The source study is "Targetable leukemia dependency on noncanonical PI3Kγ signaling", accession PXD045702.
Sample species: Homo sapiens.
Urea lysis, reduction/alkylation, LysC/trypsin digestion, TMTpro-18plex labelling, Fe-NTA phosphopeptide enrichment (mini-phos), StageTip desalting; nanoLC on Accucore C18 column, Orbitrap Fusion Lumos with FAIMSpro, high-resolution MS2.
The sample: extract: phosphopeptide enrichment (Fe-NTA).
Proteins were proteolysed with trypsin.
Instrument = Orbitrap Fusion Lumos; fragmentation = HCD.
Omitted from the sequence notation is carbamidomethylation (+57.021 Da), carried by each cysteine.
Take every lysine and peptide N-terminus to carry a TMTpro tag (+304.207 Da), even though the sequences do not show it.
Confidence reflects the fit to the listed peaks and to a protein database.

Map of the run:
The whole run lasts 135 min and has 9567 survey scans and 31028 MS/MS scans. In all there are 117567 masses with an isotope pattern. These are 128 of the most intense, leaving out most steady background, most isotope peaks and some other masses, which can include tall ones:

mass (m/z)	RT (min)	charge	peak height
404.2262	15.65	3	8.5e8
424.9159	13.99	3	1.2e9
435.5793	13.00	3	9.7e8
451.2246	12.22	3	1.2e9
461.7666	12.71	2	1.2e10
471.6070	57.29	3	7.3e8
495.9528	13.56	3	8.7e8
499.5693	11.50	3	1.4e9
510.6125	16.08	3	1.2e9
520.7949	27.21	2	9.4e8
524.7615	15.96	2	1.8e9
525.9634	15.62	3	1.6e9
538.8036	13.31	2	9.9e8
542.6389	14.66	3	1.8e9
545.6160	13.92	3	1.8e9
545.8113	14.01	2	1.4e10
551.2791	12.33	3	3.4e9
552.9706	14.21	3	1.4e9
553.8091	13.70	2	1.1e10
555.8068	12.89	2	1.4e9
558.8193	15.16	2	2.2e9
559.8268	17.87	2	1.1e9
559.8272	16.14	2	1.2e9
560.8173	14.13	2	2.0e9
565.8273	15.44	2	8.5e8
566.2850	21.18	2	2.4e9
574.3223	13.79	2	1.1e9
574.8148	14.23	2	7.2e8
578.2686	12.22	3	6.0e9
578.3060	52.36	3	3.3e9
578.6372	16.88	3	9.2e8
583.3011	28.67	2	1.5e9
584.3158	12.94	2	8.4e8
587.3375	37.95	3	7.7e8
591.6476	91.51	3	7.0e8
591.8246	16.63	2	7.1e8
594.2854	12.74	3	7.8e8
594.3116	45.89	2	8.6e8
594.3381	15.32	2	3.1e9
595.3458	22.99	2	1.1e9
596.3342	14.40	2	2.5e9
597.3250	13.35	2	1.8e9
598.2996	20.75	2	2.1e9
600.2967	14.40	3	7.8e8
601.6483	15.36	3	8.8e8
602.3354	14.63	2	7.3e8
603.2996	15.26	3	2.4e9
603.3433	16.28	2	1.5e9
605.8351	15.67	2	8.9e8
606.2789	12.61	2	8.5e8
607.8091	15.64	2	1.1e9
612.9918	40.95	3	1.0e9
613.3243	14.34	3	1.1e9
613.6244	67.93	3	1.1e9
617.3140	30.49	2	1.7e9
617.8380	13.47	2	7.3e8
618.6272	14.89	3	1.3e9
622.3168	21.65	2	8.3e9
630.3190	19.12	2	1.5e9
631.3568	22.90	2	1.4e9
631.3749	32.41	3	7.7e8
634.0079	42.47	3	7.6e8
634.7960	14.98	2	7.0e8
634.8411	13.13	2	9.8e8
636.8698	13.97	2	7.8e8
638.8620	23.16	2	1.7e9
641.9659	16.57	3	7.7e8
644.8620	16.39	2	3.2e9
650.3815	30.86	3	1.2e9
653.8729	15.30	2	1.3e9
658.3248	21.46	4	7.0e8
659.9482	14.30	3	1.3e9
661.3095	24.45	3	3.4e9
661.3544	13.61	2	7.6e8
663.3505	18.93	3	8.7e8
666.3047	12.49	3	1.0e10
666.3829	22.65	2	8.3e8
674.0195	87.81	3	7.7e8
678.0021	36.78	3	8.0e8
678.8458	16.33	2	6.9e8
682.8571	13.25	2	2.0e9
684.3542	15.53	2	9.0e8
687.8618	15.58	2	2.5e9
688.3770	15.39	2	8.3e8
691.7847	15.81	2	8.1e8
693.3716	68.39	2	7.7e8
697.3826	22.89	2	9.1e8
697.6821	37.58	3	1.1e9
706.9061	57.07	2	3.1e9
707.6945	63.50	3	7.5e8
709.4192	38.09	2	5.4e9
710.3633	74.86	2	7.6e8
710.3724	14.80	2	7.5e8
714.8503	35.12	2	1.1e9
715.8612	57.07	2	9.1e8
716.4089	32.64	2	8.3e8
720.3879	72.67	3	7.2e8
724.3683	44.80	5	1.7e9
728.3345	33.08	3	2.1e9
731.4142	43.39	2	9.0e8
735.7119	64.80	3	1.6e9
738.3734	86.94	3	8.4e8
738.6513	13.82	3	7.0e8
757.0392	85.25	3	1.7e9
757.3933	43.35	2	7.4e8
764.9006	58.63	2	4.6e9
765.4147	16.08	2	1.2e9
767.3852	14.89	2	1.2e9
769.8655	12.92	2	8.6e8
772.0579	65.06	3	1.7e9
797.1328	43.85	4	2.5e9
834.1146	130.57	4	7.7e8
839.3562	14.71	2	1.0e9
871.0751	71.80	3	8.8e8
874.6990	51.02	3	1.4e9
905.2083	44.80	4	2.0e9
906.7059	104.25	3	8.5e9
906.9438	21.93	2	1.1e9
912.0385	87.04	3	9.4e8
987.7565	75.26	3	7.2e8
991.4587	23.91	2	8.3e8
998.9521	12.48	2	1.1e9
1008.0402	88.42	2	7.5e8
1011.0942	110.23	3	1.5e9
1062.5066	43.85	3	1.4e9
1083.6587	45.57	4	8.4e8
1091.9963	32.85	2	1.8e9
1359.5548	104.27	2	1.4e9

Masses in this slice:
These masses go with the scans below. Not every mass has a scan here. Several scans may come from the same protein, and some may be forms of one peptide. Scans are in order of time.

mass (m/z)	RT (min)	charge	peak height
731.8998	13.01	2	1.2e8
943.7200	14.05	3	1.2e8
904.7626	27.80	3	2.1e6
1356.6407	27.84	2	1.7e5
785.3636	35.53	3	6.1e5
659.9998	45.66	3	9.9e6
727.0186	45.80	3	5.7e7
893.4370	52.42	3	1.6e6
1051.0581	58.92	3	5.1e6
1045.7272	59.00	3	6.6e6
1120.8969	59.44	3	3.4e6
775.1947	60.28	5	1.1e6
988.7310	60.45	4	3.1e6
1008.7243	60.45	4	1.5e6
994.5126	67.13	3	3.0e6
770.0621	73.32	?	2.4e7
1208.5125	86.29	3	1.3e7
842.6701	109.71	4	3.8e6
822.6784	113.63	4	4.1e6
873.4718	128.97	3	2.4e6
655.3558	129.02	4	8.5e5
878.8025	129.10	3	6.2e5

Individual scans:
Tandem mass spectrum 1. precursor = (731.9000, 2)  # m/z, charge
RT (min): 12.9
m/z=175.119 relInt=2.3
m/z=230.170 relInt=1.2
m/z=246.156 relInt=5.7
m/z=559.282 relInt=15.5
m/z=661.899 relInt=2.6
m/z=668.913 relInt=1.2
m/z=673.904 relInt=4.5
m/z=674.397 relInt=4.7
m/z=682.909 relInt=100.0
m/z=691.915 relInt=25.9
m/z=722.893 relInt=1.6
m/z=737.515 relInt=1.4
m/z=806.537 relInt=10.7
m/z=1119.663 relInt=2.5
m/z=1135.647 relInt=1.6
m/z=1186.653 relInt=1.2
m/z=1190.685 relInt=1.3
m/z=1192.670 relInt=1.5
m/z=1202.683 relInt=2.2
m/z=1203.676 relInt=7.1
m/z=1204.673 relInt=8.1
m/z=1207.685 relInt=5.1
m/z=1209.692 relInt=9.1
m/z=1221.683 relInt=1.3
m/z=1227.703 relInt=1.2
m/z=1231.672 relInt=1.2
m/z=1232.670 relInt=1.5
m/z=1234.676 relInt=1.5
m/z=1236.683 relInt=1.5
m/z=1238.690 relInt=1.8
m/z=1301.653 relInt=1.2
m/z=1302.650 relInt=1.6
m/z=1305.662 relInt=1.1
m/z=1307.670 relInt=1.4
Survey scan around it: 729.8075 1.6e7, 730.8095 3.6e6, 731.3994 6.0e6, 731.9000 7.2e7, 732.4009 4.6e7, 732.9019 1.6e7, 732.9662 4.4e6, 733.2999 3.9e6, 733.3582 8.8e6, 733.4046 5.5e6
Peaks accounted for:
ion	m/z
precursor-H3PO4 2+	682.909
y5	559.282
b2-H3PO4	806.537
y2	246.156
b5-H3PO4	1119.663
y1	175.119
precursor-H2O 2+	722.893
b1	737.515
b6-H3PO4	1190.685
Candidate sequences: {"KS(+79.97)PSEAR": "99%"}

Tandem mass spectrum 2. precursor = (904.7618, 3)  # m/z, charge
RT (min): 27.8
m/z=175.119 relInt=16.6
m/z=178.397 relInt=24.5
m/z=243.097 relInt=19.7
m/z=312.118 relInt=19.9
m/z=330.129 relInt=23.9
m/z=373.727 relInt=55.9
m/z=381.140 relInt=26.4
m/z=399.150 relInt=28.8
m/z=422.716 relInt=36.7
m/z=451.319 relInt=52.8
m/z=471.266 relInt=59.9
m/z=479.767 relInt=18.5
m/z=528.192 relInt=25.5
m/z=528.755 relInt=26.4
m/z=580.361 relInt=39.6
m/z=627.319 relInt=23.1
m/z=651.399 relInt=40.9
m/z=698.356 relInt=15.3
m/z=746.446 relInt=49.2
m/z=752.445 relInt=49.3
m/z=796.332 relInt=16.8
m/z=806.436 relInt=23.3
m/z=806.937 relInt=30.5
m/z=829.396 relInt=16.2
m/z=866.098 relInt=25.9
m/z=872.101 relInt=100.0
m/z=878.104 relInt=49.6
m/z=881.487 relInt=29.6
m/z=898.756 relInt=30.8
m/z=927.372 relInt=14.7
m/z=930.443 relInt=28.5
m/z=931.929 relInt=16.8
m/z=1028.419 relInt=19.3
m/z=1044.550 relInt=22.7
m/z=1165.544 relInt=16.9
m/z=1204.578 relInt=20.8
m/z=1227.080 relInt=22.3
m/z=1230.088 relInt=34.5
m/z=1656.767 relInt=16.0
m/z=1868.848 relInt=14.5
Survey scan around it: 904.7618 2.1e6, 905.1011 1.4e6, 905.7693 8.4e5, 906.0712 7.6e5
Peaks accounted for:
ion	m/z
precursor-H3PO4 3+	872.101
b4-H3PO4 2+	373.727
y1	451.319
y4	752.445
b4-H3PO4	746.446
y3	651.399
y2	580.361
b4 2+	422.716
precursor-H2O 3+	898.756
y5	881.487
b6 2+	528.755
y6	1044.550
y7	1204.578
b6-H3PO4 2+	479.767
b13-H3PO4 2+	931.929
y11	1656.767
y13	1868.848
Candidate sequences: {"TTRT(+79.97)PDTSTYCYETAEK": "95%"}

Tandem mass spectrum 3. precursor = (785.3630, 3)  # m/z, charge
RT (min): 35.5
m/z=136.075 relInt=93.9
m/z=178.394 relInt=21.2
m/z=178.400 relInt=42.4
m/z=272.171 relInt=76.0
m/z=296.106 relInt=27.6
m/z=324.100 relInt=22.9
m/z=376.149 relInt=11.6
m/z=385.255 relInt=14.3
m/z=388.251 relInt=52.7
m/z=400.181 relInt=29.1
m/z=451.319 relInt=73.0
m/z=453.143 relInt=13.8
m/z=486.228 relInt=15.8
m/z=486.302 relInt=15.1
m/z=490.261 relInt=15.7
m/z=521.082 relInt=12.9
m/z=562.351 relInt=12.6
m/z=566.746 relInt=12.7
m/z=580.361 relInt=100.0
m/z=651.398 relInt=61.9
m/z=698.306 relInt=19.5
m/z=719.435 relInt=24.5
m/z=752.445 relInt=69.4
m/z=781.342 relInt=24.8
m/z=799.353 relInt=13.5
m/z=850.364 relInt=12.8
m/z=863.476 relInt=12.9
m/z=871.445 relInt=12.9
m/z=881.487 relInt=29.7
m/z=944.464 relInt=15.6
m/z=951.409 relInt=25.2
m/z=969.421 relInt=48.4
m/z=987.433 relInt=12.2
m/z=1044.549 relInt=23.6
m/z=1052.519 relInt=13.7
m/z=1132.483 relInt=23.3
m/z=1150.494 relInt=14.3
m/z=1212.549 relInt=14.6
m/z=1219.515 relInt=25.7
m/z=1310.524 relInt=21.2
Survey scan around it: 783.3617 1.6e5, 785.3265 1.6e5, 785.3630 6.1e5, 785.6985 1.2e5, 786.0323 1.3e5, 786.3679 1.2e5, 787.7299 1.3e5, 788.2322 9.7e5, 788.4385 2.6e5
Compared with scan 2, the neutral mass is about 358.20 Da lighter. The peaks in common include scan 2's y1, y2, y3, y4, y5 and y6.
Peaks accounted for:
ion	m/z
y2	580.361
imm. Y	136.075
y1	451.319
y4	752.445
y3	651.398
b6-H2O	969.421
y5	881.487
internal YC-CO	296.106
b4-H2O	781.342
y6	1044.549
b7-H2O	1132.483
internal YC	324.100
b8	1310.524
b3	698.306
b1	486.228
b8-H3PO4	1212.549
b7	1150.494
internal CYE	453.143
b7-H3PO4	1052.519
b4	799.353
y5-H2O	863.476
y2-H2O	562.351
b6	987.433
Candidate sequences: {"T(+79.97)PDTSTYCYETAEK": "99%"}

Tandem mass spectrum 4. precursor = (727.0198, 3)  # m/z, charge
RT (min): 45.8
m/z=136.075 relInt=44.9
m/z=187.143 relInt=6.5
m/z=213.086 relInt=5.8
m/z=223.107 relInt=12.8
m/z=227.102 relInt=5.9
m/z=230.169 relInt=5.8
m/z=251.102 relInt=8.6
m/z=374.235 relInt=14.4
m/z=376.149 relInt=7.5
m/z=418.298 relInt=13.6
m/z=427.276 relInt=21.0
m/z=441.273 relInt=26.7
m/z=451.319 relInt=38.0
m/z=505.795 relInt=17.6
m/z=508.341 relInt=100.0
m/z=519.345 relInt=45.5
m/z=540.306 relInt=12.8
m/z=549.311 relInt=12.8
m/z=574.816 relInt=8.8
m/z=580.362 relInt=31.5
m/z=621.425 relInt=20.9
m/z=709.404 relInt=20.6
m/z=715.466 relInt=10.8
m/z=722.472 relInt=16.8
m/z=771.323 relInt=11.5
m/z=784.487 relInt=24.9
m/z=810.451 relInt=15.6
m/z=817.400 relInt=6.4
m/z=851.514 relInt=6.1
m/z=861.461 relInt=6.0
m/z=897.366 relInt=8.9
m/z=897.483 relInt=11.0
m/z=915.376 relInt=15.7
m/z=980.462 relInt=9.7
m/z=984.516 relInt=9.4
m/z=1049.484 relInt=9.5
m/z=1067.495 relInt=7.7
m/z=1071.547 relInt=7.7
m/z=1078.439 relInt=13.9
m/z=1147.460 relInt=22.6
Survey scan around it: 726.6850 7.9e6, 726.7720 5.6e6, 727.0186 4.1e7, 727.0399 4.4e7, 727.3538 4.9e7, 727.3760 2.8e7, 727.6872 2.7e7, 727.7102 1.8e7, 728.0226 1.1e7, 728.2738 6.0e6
Peaks accounted for:
ion	m/z
y2	508.341
imm. Y	136.075
y1	451.319
b8-H2O	1147.460
y3	621.425
y4	722.472
b6	915.376
b7	1078.439
internal YS-CO	223.107
b4	771.323
b7-H3PO4	980.462
b6-H2O	897.366
internal YS	251.102
b8-H3PO4	1067.495
b6-H3PO4	817.400
y5	851.514
Candidate sequences: {"S(+79.97)PSDSGYSYETIGK": "95%"}

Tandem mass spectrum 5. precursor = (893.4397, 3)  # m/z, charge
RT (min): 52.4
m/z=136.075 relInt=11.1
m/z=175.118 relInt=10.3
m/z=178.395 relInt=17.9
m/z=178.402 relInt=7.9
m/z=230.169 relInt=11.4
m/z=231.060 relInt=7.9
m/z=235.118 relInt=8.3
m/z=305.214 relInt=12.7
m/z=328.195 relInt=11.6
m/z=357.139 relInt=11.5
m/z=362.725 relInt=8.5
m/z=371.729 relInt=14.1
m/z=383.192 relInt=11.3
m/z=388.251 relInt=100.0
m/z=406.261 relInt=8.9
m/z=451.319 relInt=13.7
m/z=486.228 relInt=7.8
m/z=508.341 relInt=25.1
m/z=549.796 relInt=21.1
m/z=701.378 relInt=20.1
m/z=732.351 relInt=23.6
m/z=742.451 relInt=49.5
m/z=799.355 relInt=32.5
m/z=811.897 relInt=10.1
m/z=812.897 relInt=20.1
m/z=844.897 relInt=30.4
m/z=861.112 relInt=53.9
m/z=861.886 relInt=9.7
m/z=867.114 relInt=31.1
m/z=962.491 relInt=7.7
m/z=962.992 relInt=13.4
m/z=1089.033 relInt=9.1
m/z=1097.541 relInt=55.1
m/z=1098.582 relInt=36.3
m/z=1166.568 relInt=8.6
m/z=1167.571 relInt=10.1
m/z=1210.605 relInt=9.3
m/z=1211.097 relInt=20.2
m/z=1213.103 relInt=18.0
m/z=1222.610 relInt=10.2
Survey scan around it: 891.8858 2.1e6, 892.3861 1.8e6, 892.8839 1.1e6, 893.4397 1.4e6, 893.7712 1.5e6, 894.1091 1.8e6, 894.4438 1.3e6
Peaks accounted for:
ion	m/z
y6	732.351
y13 2+ 13C	962.992
intact tag	305.214
imm. Y	136.075
y1	175.118
b1	486.228
y13 2+	962.491
Candidate sequences: {"T(+79.97)PGDFSYAYQKPEETTR": "85%"}

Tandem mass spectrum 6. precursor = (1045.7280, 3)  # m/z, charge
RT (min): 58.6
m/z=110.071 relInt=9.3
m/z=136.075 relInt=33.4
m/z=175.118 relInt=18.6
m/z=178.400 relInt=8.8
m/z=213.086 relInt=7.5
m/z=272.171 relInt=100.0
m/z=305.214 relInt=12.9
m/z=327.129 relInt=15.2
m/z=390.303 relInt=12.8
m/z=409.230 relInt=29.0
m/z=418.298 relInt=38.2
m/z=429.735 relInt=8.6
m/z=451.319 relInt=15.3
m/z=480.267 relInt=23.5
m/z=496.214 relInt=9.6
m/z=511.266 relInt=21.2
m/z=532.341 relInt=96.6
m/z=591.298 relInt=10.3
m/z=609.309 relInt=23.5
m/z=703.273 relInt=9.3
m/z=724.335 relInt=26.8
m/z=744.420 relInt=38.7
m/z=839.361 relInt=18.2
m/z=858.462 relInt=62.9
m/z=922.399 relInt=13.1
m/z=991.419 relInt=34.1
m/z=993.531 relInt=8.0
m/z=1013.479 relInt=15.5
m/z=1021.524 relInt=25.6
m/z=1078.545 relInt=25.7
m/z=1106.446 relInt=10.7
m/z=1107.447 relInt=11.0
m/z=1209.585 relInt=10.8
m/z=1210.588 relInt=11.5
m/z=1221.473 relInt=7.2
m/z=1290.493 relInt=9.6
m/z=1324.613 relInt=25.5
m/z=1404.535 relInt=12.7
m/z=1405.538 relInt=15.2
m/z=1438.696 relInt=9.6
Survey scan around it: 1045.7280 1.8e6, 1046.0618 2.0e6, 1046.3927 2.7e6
Peaks accounted for:
ion	m/z
y2	272.171
b2	532.341
b5	858.462
b4	744.420
b1	418.298
imm. Y	136.075
y3	409.230
y6	724.335
b7	1078.545
b6	1021.524
b9	1324.613
y5	609.309
y4	480.267
y1	175.118
y7	839.361
internal NPD	327.129
y8-H3PO4	922.399
intact tag	305.214
a1	390.303
b8 13C	1210.588
b8	1209.585
y5-H2O	591.298
imm. H	110.071
a6	993.531
internal PD	213.086
Candidate sequences: {"INPDNYGMDLNS(+79.97)DDS(+79.97)T(+79.97)DDEAHPR": "90%"}

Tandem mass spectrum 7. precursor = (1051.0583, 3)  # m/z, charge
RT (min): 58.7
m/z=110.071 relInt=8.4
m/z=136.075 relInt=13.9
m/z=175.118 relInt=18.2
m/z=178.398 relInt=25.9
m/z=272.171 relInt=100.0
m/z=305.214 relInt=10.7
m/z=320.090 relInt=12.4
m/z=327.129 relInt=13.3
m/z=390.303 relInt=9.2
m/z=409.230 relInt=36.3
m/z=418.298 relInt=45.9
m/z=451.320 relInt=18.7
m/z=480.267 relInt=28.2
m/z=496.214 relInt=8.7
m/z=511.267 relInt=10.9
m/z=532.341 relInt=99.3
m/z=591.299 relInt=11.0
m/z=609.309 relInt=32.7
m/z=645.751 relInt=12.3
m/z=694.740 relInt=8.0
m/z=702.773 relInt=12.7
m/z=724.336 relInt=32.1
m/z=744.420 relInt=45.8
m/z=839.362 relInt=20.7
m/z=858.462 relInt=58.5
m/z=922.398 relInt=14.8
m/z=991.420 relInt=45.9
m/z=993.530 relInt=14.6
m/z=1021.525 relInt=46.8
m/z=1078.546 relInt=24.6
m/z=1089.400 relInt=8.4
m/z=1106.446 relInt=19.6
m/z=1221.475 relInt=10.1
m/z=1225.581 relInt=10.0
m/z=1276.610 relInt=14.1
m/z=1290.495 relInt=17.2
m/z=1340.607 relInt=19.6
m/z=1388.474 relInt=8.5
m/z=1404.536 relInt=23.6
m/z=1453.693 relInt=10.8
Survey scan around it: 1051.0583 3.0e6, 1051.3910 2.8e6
Against scan 6, this peptide measures about 15.99 Da heavier. Shared peaks include scan 6's b7, y1, y2, y3, y4, y5, y6 and y7. Moved by the same mass: that scan's b8 to 1225.581, b9 to 1340.607.
Peaks accounted for:
ion	m/z
y2	272.171
b2	532.341
b5	858.462
b6	1021.525
b1	418.298
b4	744.420
y3	409.230
y5	609.309
y6	724.336
y4	480.267
b7	1078.546
y7	839.362
b9	1340.607
y1	175.118
y8-H3PO4	922.398
a6	993.530
b9-CH4SO	1276.610
imm. Y	136.075
internal NPD	327.129
internal GM(+15.99)D	320.090
y5-H2O	591.299
b10	1453.693
intact tag	305.214
b8	1225.581
a1	390.303
y9-H3PO4	1089.400
imm. H	110.071
Candidate sequences: {"INPDNYGM(+15.99)DLNS(+79.97)DDS(+79.97)T(+79.97)DDEAHPR": "90%"}

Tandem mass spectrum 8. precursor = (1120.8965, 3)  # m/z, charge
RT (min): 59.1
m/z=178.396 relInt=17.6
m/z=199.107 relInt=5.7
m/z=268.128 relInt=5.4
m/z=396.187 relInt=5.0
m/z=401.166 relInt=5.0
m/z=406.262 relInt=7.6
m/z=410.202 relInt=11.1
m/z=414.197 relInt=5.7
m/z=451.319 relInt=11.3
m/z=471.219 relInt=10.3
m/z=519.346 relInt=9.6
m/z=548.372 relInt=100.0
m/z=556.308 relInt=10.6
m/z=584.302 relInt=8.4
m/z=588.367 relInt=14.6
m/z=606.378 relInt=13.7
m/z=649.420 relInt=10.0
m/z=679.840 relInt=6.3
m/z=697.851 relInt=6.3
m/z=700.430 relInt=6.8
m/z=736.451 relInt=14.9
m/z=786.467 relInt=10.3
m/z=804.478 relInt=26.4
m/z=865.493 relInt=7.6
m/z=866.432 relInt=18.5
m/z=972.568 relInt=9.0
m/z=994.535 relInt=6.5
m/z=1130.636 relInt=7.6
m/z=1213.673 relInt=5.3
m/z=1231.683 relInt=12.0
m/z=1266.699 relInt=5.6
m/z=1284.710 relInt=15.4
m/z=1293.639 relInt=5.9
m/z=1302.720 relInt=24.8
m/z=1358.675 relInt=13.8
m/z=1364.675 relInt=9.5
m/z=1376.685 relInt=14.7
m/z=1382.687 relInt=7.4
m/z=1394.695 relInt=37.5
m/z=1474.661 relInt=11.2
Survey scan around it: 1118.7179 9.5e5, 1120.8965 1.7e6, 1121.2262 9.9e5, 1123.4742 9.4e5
Peaks accounted for:
ion	m/z
y2	548.372
y10	1394.695
b5	804.478
b11	1302.720
b11-H2O	1284.710
y4	736.451
y10-H2O	1376.685
b3-H2O	588.367
b3	606.378
b10	1231.683
y1	451.319
b5-H2O	786.467
y3	649.420
b2	519.346
b7	972.568
b1	406.262
y5	865.493
b9	1130.636
y6	994.535
y10 2+	697.851
internal PT	199.107
b10-H2O	1213.673
internal PTSD	401.166
Candidate sequences: {"TLSPTPASATAPTS(+79.97)QGIPTSDEESTPK via the M+1 peak": "60%", "TLSPTPASATAPT(+79.97)SQGIPTSDEESTPK via the M+1 peak": "25%", "TLSPTPASATAPTSQGIPTS(+79.97)DEESTPK via the M+1 peak": "5%"}
Positional isomers that this scan does not fully resolve.

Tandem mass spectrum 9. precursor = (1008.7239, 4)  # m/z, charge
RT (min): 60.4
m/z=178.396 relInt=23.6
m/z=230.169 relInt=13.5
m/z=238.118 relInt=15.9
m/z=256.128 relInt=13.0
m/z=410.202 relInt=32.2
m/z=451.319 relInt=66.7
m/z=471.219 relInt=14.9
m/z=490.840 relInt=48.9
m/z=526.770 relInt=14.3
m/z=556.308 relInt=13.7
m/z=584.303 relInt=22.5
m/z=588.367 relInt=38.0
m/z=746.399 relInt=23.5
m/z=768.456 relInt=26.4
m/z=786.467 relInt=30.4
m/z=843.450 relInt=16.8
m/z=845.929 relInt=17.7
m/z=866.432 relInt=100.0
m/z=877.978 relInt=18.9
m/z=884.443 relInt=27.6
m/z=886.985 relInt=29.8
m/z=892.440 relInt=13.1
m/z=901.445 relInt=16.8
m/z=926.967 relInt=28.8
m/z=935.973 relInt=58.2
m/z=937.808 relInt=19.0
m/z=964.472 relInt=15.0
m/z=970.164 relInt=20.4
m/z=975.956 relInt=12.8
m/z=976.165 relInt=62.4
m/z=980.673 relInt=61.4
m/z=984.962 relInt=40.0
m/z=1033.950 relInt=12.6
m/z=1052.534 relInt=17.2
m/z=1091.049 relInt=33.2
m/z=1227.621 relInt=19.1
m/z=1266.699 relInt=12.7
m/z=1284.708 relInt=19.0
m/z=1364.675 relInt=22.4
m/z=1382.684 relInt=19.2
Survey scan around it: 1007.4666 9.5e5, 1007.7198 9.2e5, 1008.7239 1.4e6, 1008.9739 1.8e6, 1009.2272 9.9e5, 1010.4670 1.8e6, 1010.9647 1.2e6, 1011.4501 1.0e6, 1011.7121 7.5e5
Peaks accounted for:
ion	m/z
b5-H2O	866.432
y1	451.319
y3	980.673
y3 2+	490.840
y11-H3PO4 2+	984.962
b3-H3PO4	588.367
b5-H3PO4	786.467
b5	884.443
internal PTSQGI	584.303
b11-H2O	1364.675
b11	1382.684
b11-H3PO4	1284.708
y9-H3PO4 2+	845.929
b7	1052.534
internal PAS-H2O	238.118
internal PTSQG	471.219
internal PAS	256.128
y11 2+	1033.950
Candidate sequences: {"TLS(+79.97)PTPASATAPTSQGIPT(+79.97)S(+79.97)DEEST(+79.97)PKK": "35%", "TLS(+79.97)PTPASATAPTSQGIPT(+79.97)S(+79.97)DEES(+79.97)TPKK": "30%", "TLS(+79.97)PTPASATAPTSQGIPT(+79.97)SDEES(+79.97)T(+79.97)PKK": "15%", "TLS(+79.97)PTPASATAPTSQGIPTS(+79.97)DEES(+79.97)T(+79.97)PKK": "5%"}
Positional isomers that this scan does not fully resolve.

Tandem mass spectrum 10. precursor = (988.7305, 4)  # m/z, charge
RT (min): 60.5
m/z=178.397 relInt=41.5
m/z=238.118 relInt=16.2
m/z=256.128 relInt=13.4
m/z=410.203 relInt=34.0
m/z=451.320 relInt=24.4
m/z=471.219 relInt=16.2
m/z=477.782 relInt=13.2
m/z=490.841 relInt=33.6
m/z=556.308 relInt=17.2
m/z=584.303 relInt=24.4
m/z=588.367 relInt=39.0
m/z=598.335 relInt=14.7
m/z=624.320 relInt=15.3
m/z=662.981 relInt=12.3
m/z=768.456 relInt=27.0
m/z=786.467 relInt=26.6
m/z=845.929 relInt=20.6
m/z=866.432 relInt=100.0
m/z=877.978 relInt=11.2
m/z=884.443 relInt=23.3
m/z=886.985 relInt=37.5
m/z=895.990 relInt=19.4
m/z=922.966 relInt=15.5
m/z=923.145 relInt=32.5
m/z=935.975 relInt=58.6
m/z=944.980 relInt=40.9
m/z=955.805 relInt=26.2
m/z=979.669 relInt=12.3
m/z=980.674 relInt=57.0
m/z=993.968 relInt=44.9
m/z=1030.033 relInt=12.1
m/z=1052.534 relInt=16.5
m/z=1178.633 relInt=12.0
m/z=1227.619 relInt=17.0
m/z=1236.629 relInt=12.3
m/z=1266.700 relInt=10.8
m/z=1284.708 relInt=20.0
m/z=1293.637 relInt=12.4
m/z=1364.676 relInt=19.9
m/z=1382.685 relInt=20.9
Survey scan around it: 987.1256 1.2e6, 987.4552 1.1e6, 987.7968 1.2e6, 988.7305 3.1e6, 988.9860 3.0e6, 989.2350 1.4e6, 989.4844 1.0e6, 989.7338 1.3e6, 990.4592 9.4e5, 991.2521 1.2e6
Peaks accounted for:
ion	m/z
b5-H2O	866.432
y3	980.674
y11 2+	993.968
y11-H3PO4 2+	944.980
b3-H3PO4	588.367
y3 2+	490.841
b5-H3PO4	786.467
y1	451.320
internal PTSQGI	584.303
b5	884.443
b11	1382.685
y9-H3PO4 2+	845.929
b11-H3PO4	1284.708
b11-H2O	1364.676
b7	1052.534
internal PAS-H2O	238.118
internal PTSQG	471.219
internal PAS	256.128
b10-H2O	1293.637
y11 3+	662.981
y17-H3PO4 2+	1236.629
y13-H3PO4 2+	1030.033
Candidate sequences: {"TLS(+79.97)PTPASATAPTSQGIPTS(+79.97)DEES(+79.97)TPKK": "45%", "TLS(+79.97)PTPASATAPTSQGIPTSDEES(+79.97)T(+79.97)PKK": "35%"}
Positional isomers that this scan does not fully resolve.

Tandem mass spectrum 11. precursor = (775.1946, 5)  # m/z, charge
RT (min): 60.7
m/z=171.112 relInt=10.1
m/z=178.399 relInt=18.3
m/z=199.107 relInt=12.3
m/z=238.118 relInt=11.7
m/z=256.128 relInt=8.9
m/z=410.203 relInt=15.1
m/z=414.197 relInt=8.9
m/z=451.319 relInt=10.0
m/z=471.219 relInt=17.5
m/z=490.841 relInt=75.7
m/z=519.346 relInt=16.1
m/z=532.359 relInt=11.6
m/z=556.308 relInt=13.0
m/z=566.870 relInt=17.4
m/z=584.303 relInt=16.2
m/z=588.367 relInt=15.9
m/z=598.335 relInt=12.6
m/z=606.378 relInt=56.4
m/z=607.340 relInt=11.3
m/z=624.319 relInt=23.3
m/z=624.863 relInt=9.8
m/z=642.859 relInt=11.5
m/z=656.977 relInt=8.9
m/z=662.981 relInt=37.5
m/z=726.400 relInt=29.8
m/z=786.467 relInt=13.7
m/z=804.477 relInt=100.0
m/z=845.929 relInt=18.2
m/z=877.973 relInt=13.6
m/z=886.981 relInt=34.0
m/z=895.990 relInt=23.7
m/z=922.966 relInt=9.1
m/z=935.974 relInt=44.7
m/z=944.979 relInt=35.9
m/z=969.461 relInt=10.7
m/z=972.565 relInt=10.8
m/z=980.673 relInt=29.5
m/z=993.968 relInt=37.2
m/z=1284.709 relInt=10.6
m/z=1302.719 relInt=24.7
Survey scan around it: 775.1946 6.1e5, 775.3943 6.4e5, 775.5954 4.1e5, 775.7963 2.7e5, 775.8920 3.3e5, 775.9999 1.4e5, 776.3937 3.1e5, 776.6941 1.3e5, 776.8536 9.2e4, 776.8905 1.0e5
Peaks accounted for:
ion	m/z
b5	804.477
y3 2+	490.841
b3	606.378
y11 3+	662.981
y11 2+	993.968
y11-H3PO4 2+	944.979
y3	980.673
b11	1302.719
y9-H3PO4 2+	845.929
internal PTSQG	471.219
internal PTSQGI	584.303
b2	519.346
b3-H2O	588.367
b5-H2O	786.467
internal PT	199.107
internal PAS-H2O	238.118
y4-H3PO4 2+	532.359
b7	972.565
b11-H2O	1284.709
internal GI	171.112
y1	451.319
y5 2+	624.863
internal PAS	256.128
internal PTSQ	414.197
Candidate sequences: {"TLSPTPASATAPTSQGIPTS(+79.97)DEEST(+79.97)PKK": "70%", "TLSPTPASATAPTSQGIPTSDEES(+79.97)T(+79.97)PKK": "10%"}
Positional isomers that this scan does not fully resolve.

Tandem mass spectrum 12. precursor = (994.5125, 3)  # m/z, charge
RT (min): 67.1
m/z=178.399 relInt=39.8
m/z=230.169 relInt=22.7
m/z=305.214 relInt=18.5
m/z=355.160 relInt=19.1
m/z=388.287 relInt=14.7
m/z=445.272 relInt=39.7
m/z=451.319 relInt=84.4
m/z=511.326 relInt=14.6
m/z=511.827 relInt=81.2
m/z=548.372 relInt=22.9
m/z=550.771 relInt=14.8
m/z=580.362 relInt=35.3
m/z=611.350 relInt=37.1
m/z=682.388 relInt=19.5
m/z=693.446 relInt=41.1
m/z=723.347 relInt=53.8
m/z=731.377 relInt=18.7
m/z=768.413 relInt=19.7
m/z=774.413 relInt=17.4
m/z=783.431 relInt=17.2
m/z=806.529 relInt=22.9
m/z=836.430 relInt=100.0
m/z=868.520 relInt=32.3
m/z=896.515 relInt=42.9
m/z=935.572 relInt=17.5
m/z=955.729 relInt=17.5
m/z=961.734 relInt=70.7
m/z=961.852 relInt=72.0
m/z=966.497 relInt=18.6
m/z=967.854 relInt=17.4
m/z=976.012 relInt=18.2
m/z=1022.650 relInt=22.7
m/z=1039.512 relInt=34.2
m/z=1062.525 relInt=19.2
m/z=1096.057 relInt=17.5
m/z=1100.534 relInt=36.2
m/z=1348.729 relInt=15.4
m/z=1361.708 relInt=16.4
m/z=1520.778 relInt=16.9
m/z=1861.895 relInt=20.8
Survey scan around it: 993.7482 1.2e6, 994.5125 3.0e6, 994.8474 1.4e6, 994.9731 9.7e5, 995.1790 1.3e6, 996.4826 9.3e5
Peaks accounted for:
ion	m/z
y1	451.319
b4-H3PO4 2+	511.827
precursor-H3PO4 3+	961.852
y3	693.446
y2	580.362
b13-H3PO4 2+	1039.512
y4	806.529
b4-H3PO4	1022.650
y13	1861.895
b9-H3PO4 2+	768.413
b7-H3PO4 2+	682.388
b7 2+	731.377
intact tag	305.214
b14-H3PO4 2+	1096.057
y5	935.572
y10	1520.778
y8	1348.729
Candidate sequences: {"TTKT(+79.97)PEDGDYSYEIIEK": "80%", "T(+79.97)TKTPEDGDYSYEIIEK": "15%", "TT(+79.97)KTPEDGDYSYEIIEK": "5%"}
Positional isomers that this scan does not fully resolve.

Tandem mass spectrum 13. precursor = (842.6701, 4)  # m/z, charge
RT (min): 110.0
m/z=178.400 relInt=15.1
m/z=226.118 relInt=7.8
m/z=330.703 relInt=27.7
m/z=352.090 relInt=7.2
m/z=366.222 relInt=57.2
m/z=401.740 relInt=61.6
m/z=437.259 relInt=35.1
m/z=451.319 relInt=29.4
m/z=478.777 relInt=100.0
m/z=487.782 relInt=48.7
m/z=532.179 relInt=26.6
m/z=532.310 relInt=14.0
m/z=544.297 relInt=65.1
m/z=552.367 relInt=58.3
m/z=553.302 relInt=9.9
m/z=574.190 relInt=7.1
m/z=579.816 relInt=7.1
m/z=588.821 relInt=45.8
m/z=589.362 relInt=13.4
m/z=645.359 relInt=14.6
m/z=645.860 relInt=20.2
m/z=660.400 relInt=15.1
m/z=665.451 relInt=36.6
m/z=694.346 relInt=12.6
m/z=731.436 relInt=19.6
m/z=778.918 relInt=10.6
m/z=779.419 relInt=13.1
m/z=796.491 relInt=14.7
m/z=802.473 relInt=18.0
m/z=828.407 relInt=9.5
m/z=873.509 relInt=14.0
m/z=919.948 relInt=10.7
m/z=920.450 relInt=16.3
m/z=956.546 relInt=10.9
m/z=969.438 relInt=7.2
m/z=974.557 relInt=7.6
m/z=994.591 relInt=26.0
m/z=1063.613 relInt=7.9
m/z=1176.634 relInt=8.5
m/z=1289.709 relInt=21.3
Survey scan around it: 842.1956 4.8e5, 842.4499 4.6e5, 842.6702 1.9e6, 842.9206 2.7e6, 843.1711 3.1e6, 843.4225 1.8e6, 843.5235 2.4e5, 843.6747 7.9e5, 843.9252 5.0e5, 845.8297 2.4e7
Peaks accounted for:
ion	m/z
y2	552.367
y3	665.451
y1	451.319
y6	994.591
b12	1289.709
y9-H3PO4 2+ 13C	645.860
b6	731.436
b7	802.473
y14-H3PO4 2+ 13C	920.450
b5	660.400
y4	796.491
y9-H3PO4 2+	645.359
y7-H3PO4 2+	532.310
b8	873.509
b4	589.362
y9 2+	694.346
b9-H2O	956.546
y14-H3PO4 2+	919.948
b11	1176.634
y7-H3PO4	1063.613
b9	974.557
internal PSS(+79.97)	352.090
Candidate sequences: {"AAAAAAAATMALAAPSS(+79.97)PTPES(+79.97)PTMLTK": "55%", "AAAAAAAATMALAAPSSPT(+79.97)PES(+79.97)PTMLTK": "25%", "AAAAAAAATMALAAPS(+79.97)SPTPES(+79.97)PTMLTK": "15%"}
Positional isomers that this scan does not fully resolve.

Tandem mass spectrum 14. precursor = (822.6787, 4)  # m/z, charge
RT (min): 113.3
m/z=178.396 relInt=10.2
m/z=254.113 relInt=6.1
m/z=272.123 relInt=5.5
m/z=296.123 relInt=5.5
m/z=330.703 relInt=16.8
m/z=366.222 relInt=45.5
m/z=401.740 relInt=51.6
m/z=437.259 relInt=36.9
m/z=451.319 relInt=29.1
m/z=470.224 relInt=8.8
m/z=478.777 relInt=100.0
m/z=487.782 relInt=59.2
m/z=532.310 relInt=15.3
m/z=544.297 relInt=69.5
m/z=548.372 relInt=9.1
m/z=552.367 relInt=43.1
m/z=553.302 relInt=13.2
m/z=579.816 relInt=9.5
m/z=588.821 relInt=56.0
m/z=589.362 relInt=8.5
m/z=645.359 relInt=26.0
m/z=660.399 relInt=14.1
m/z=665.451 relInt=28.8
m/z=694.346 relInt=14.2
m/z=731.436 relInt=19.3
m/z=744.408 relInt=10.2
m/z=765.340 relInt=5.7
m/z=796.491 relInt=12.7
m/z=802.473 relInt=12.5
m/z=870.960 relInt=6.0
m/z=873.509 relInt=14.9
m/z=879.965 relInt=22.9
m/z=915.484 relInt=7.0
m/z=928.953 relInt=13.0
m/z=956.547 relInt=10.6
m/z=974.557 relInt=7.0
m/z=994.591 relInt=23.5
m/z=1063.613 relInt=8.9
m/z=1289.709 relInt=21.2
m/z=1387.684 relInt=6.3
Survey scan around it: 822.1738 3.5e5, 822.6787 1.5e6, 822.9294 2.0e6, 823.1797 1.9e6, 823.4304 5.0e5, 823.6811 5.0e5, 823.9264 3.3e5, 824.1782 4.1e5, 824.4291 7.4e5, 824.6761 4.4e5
Peaks accounted for:
ion	m/z
y2	552.367
y1	451.319
y3	665.451
y9-H3PO4 2+	645.359
y6	994.591
y14-H3PO4 2+	879.965
b12	1289.709
b6	731.436
y7-H3PO4 2+	532.310
b8	873.509
y9 2+	694.346
b5	660.399
y14 2+	928.953
y4	796.491
b7	802.473
b9-H2O	956.547
y11-H3PO4 2+	744.408
y7-H3PO4	1063.613
internal PSSPT	470.224
b4	589.362
y15-H3PO4 2+	915.484
b9	974.557
y9	1387.684
internal PSS-H2O	254.113
internal PSS	272.123
Candidate sequences: {"AAAAAAAATMALAAPSSPTPES(+79.97)PTMLTK": "99%"}

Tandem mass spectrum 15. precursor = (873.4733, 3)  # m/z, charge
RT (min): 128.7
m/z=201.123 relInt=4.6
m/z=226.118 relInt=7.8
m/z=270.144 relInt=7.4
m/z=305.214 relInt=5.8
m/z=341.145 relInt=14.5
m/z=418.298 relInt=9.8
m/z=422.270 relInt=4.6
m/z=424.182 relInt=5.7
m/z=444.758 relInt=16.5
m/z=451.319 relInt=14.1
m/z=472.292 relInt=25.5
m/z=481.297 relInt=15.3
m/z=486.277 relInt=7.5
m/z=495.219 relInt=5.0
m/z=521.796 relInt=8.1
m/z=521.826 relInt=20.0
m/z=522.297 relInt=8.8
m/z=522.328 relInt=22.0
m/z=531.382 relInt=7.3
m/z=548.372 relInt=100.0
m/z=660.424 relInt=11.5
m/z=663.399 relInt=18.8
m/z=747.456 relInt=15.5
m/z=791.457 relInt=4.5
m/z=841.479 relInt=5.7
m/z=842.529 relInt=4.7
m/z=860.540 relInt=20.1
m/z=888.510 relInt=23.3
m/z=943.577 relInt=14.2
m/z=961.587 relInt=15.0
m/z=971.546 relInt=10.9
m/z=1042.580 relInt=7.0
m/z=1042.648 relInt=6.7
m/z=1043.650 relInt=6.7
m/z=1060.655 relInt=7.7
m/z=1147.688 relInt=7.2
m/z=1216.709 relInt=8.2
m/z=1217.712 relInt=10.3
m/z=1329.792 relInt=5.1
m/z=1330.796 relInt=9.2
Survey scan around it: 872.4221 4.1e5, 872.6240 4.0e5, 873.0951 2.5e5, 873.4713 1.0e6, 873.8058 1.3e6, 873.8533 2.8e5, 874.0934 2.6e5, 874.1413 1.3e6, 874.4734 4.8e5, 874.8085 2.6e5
Peaks accounted for:
ion	m/z
y2	548.372
y5	888.510
b5	860.540
y3	663.399
y5 2+	444.758
b4	747.456
b6	961.587
internal PQD	341.145
b6-H2O	943.577
y1	451.319
b3	660.424
y6-H3PO4	971.546
b9-H2O 13C	1217.712
b1	418.298
y7-H3PO4 2+ 13C	522.297
b9-H2O	1216.709
y7-H3PO4 2+	521.796
internal PQ	226.118
b7	1060.655
y6-H3PO4 2+	486.277
b2	531.382
b8	1147.688
y7-H3PO4	1042.580
b7-H2O 13C	1043.650
b7-H2O	1042.648
intact tag	305.214
b10-H2O	1329.792
b5-H2O	842.529
internal SI	201.123
y4	791.457
Candidate sequences: {"ILESITVSSLMAT(+79.97)PQDPK": "98%"}

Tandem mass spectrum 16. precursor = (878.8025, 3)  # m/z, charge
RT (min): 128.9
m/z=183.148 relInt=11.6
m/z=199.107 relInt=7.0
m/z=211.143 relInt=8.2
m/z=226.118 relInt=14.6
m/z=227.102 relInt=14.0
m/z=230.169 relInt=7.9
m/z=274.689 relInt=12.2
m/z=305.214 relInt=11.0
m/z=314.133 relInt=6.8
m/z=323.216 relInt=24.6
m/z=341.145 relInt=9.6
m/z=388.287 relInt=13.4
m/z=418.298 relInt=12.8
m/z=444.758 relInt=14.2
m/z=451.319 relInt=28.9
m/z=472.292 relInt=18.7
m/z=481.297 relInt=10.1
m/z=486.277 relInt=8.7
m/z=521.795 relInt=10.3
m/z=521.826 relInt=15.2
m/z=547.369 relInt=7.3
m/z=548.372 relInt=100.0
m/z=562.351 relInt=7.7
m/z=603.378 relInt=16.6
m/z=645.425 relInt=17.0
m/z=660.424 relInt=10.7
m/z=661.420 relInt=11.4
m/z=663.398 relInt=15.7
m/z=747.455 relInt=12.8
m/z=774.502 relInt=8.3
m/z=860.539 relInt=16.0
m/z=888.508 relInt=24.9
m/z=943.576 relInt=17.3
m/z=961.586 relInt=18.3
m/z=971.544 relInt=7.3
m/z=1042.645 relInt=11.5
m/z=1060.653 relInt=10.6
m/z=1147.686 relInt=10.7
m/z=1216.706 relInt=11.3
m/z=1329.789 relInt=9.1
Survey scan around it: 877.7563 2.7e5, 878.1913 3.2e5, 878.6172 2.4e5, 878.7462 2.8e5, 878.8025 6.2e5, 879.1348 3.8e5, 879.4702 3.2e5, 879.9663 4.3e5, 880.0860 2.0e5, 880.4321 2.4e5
Relative to scan 15, this peptide measures about 15.99 Da heavier. Shared peaks include scan 15's b6, b7, b8, y1, y2, y3, y5 and y5 2+.
Peaks accounted for:
ion	m/z
y2	548.372
y1	451.319
y5	888.508
b6	961.586
b6-H2O	943.576
b5	860.539
y3	663.398
internal PQ	226.118
y5 2+	444.758
b1	418.298
b4	747.455
y2 2+	274.689
b7-H2O	1042.645
b9-H2O	1216.706
intact tag	305.214
b3	660.424
b8	1147.686
b7	1060.653
y7-H3PO4 2+	521.795
internal PQD	341.145
b10-H2O	1329.789
y6-H3PO4 2+	486.277
y6-H3PO4	971.544
Candidate sequences: {"ILESITVSSLM(+15.99)AT(+79.97)PQDPK": "95%"}

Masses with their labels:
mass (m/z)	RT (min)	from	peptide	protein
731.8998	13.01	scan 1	KS(+79.97)PSEAR	MAP1B
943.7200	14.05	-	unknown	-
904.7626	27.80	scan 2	TTRT(+79.97)PDTSTYCYETAEK	MAP1B
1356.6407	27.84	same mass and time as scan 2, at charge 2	TTRT(+79.97)PDTSTYCYETAEK	MAP1B
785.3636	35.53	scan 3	T(+79.97)PDTSTYCYETAEK	MAP1B
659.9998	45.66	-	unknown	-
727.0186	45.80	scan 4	S(+79.97)PSDSGYSYETIGK	MAP1B
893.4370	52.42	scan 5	T(+79.97)PGDFSYAYQKPEETTR	MAP1B
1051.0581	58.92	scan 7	INPDNYGM(+15.99)DLNS(+79.97)DDS(+79.97)T(+79.97)DDEAHPR	INCENP
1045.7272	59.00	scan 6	INPDNYGMDLNS(+79.97)DDS(+79.97)T(+79.97)DDEAHPR	INCENP
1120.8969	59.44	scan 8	TLSPTPASATAPTS(+79.97)QGIPTSDEESTPK via the M+1 peak (site uncertain)	INCENP
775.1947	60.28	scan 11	TLSPTPASATAPTSQGIPTS(+79.97)DEEST(+79.97)PKK (uncertain)	INCENP, if the peptide is right
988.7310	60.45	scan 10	TLS(+79.97)PTPASATAPTSQGIPTS(+79.97)DEES(+79.97)TPKK (only a guess)	INCENP, if the peptide is right
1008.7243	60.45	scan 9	TLS(+79.97)PTPASATAPTSQGIPT(+79.97)S(+79.97)DEEST(+79.97)PKK (site uncertain)	INCENP
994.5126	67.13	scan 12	TTKT(+79.97)PEDGDYSYEIIEK (site uncertain)	MAP1B
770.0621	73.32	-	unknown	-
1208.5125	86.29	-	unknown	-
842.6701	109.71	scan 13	AAAAAAAATMALAAPSS(+79.97)PTPES(+79.97)PTMLTK (site uncertain)	INCENP
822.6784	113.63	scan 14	AAAAAAAATMALAAPSSPTPES(+79.97)PTMLTK	INCENP
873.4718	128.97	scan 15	ILESITVSSLMAT(+79.97)PQDPK	INCENP
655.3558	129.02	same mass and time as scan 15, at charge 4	ILESITVSSLMAT(+79.97)PQDPK	INCENP
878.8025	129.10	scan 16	ILESITVSSLM(+15.99)AT(+79.97)PQDPK	INCENP

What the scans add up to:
- Scans 1, 2, 3, 4, 5 and 12: 6 peptides of Microtubule-associated protein 1B (MAP1B, P46821). These scans cover residues 1864-1880, 1915-1945, 2031-2047 and 2071-2077 of its 2468 residues.
- Scans 6, 7, 8, 9, 13, 14, 15 and 16: 5 peptides of Inner centromere protein (INCENP, Q9NQS7). These scans cover residues 127-154, 195-222, 227-244 and 817-839 of its 918 residues. Scans 10 and 11 may belong here too.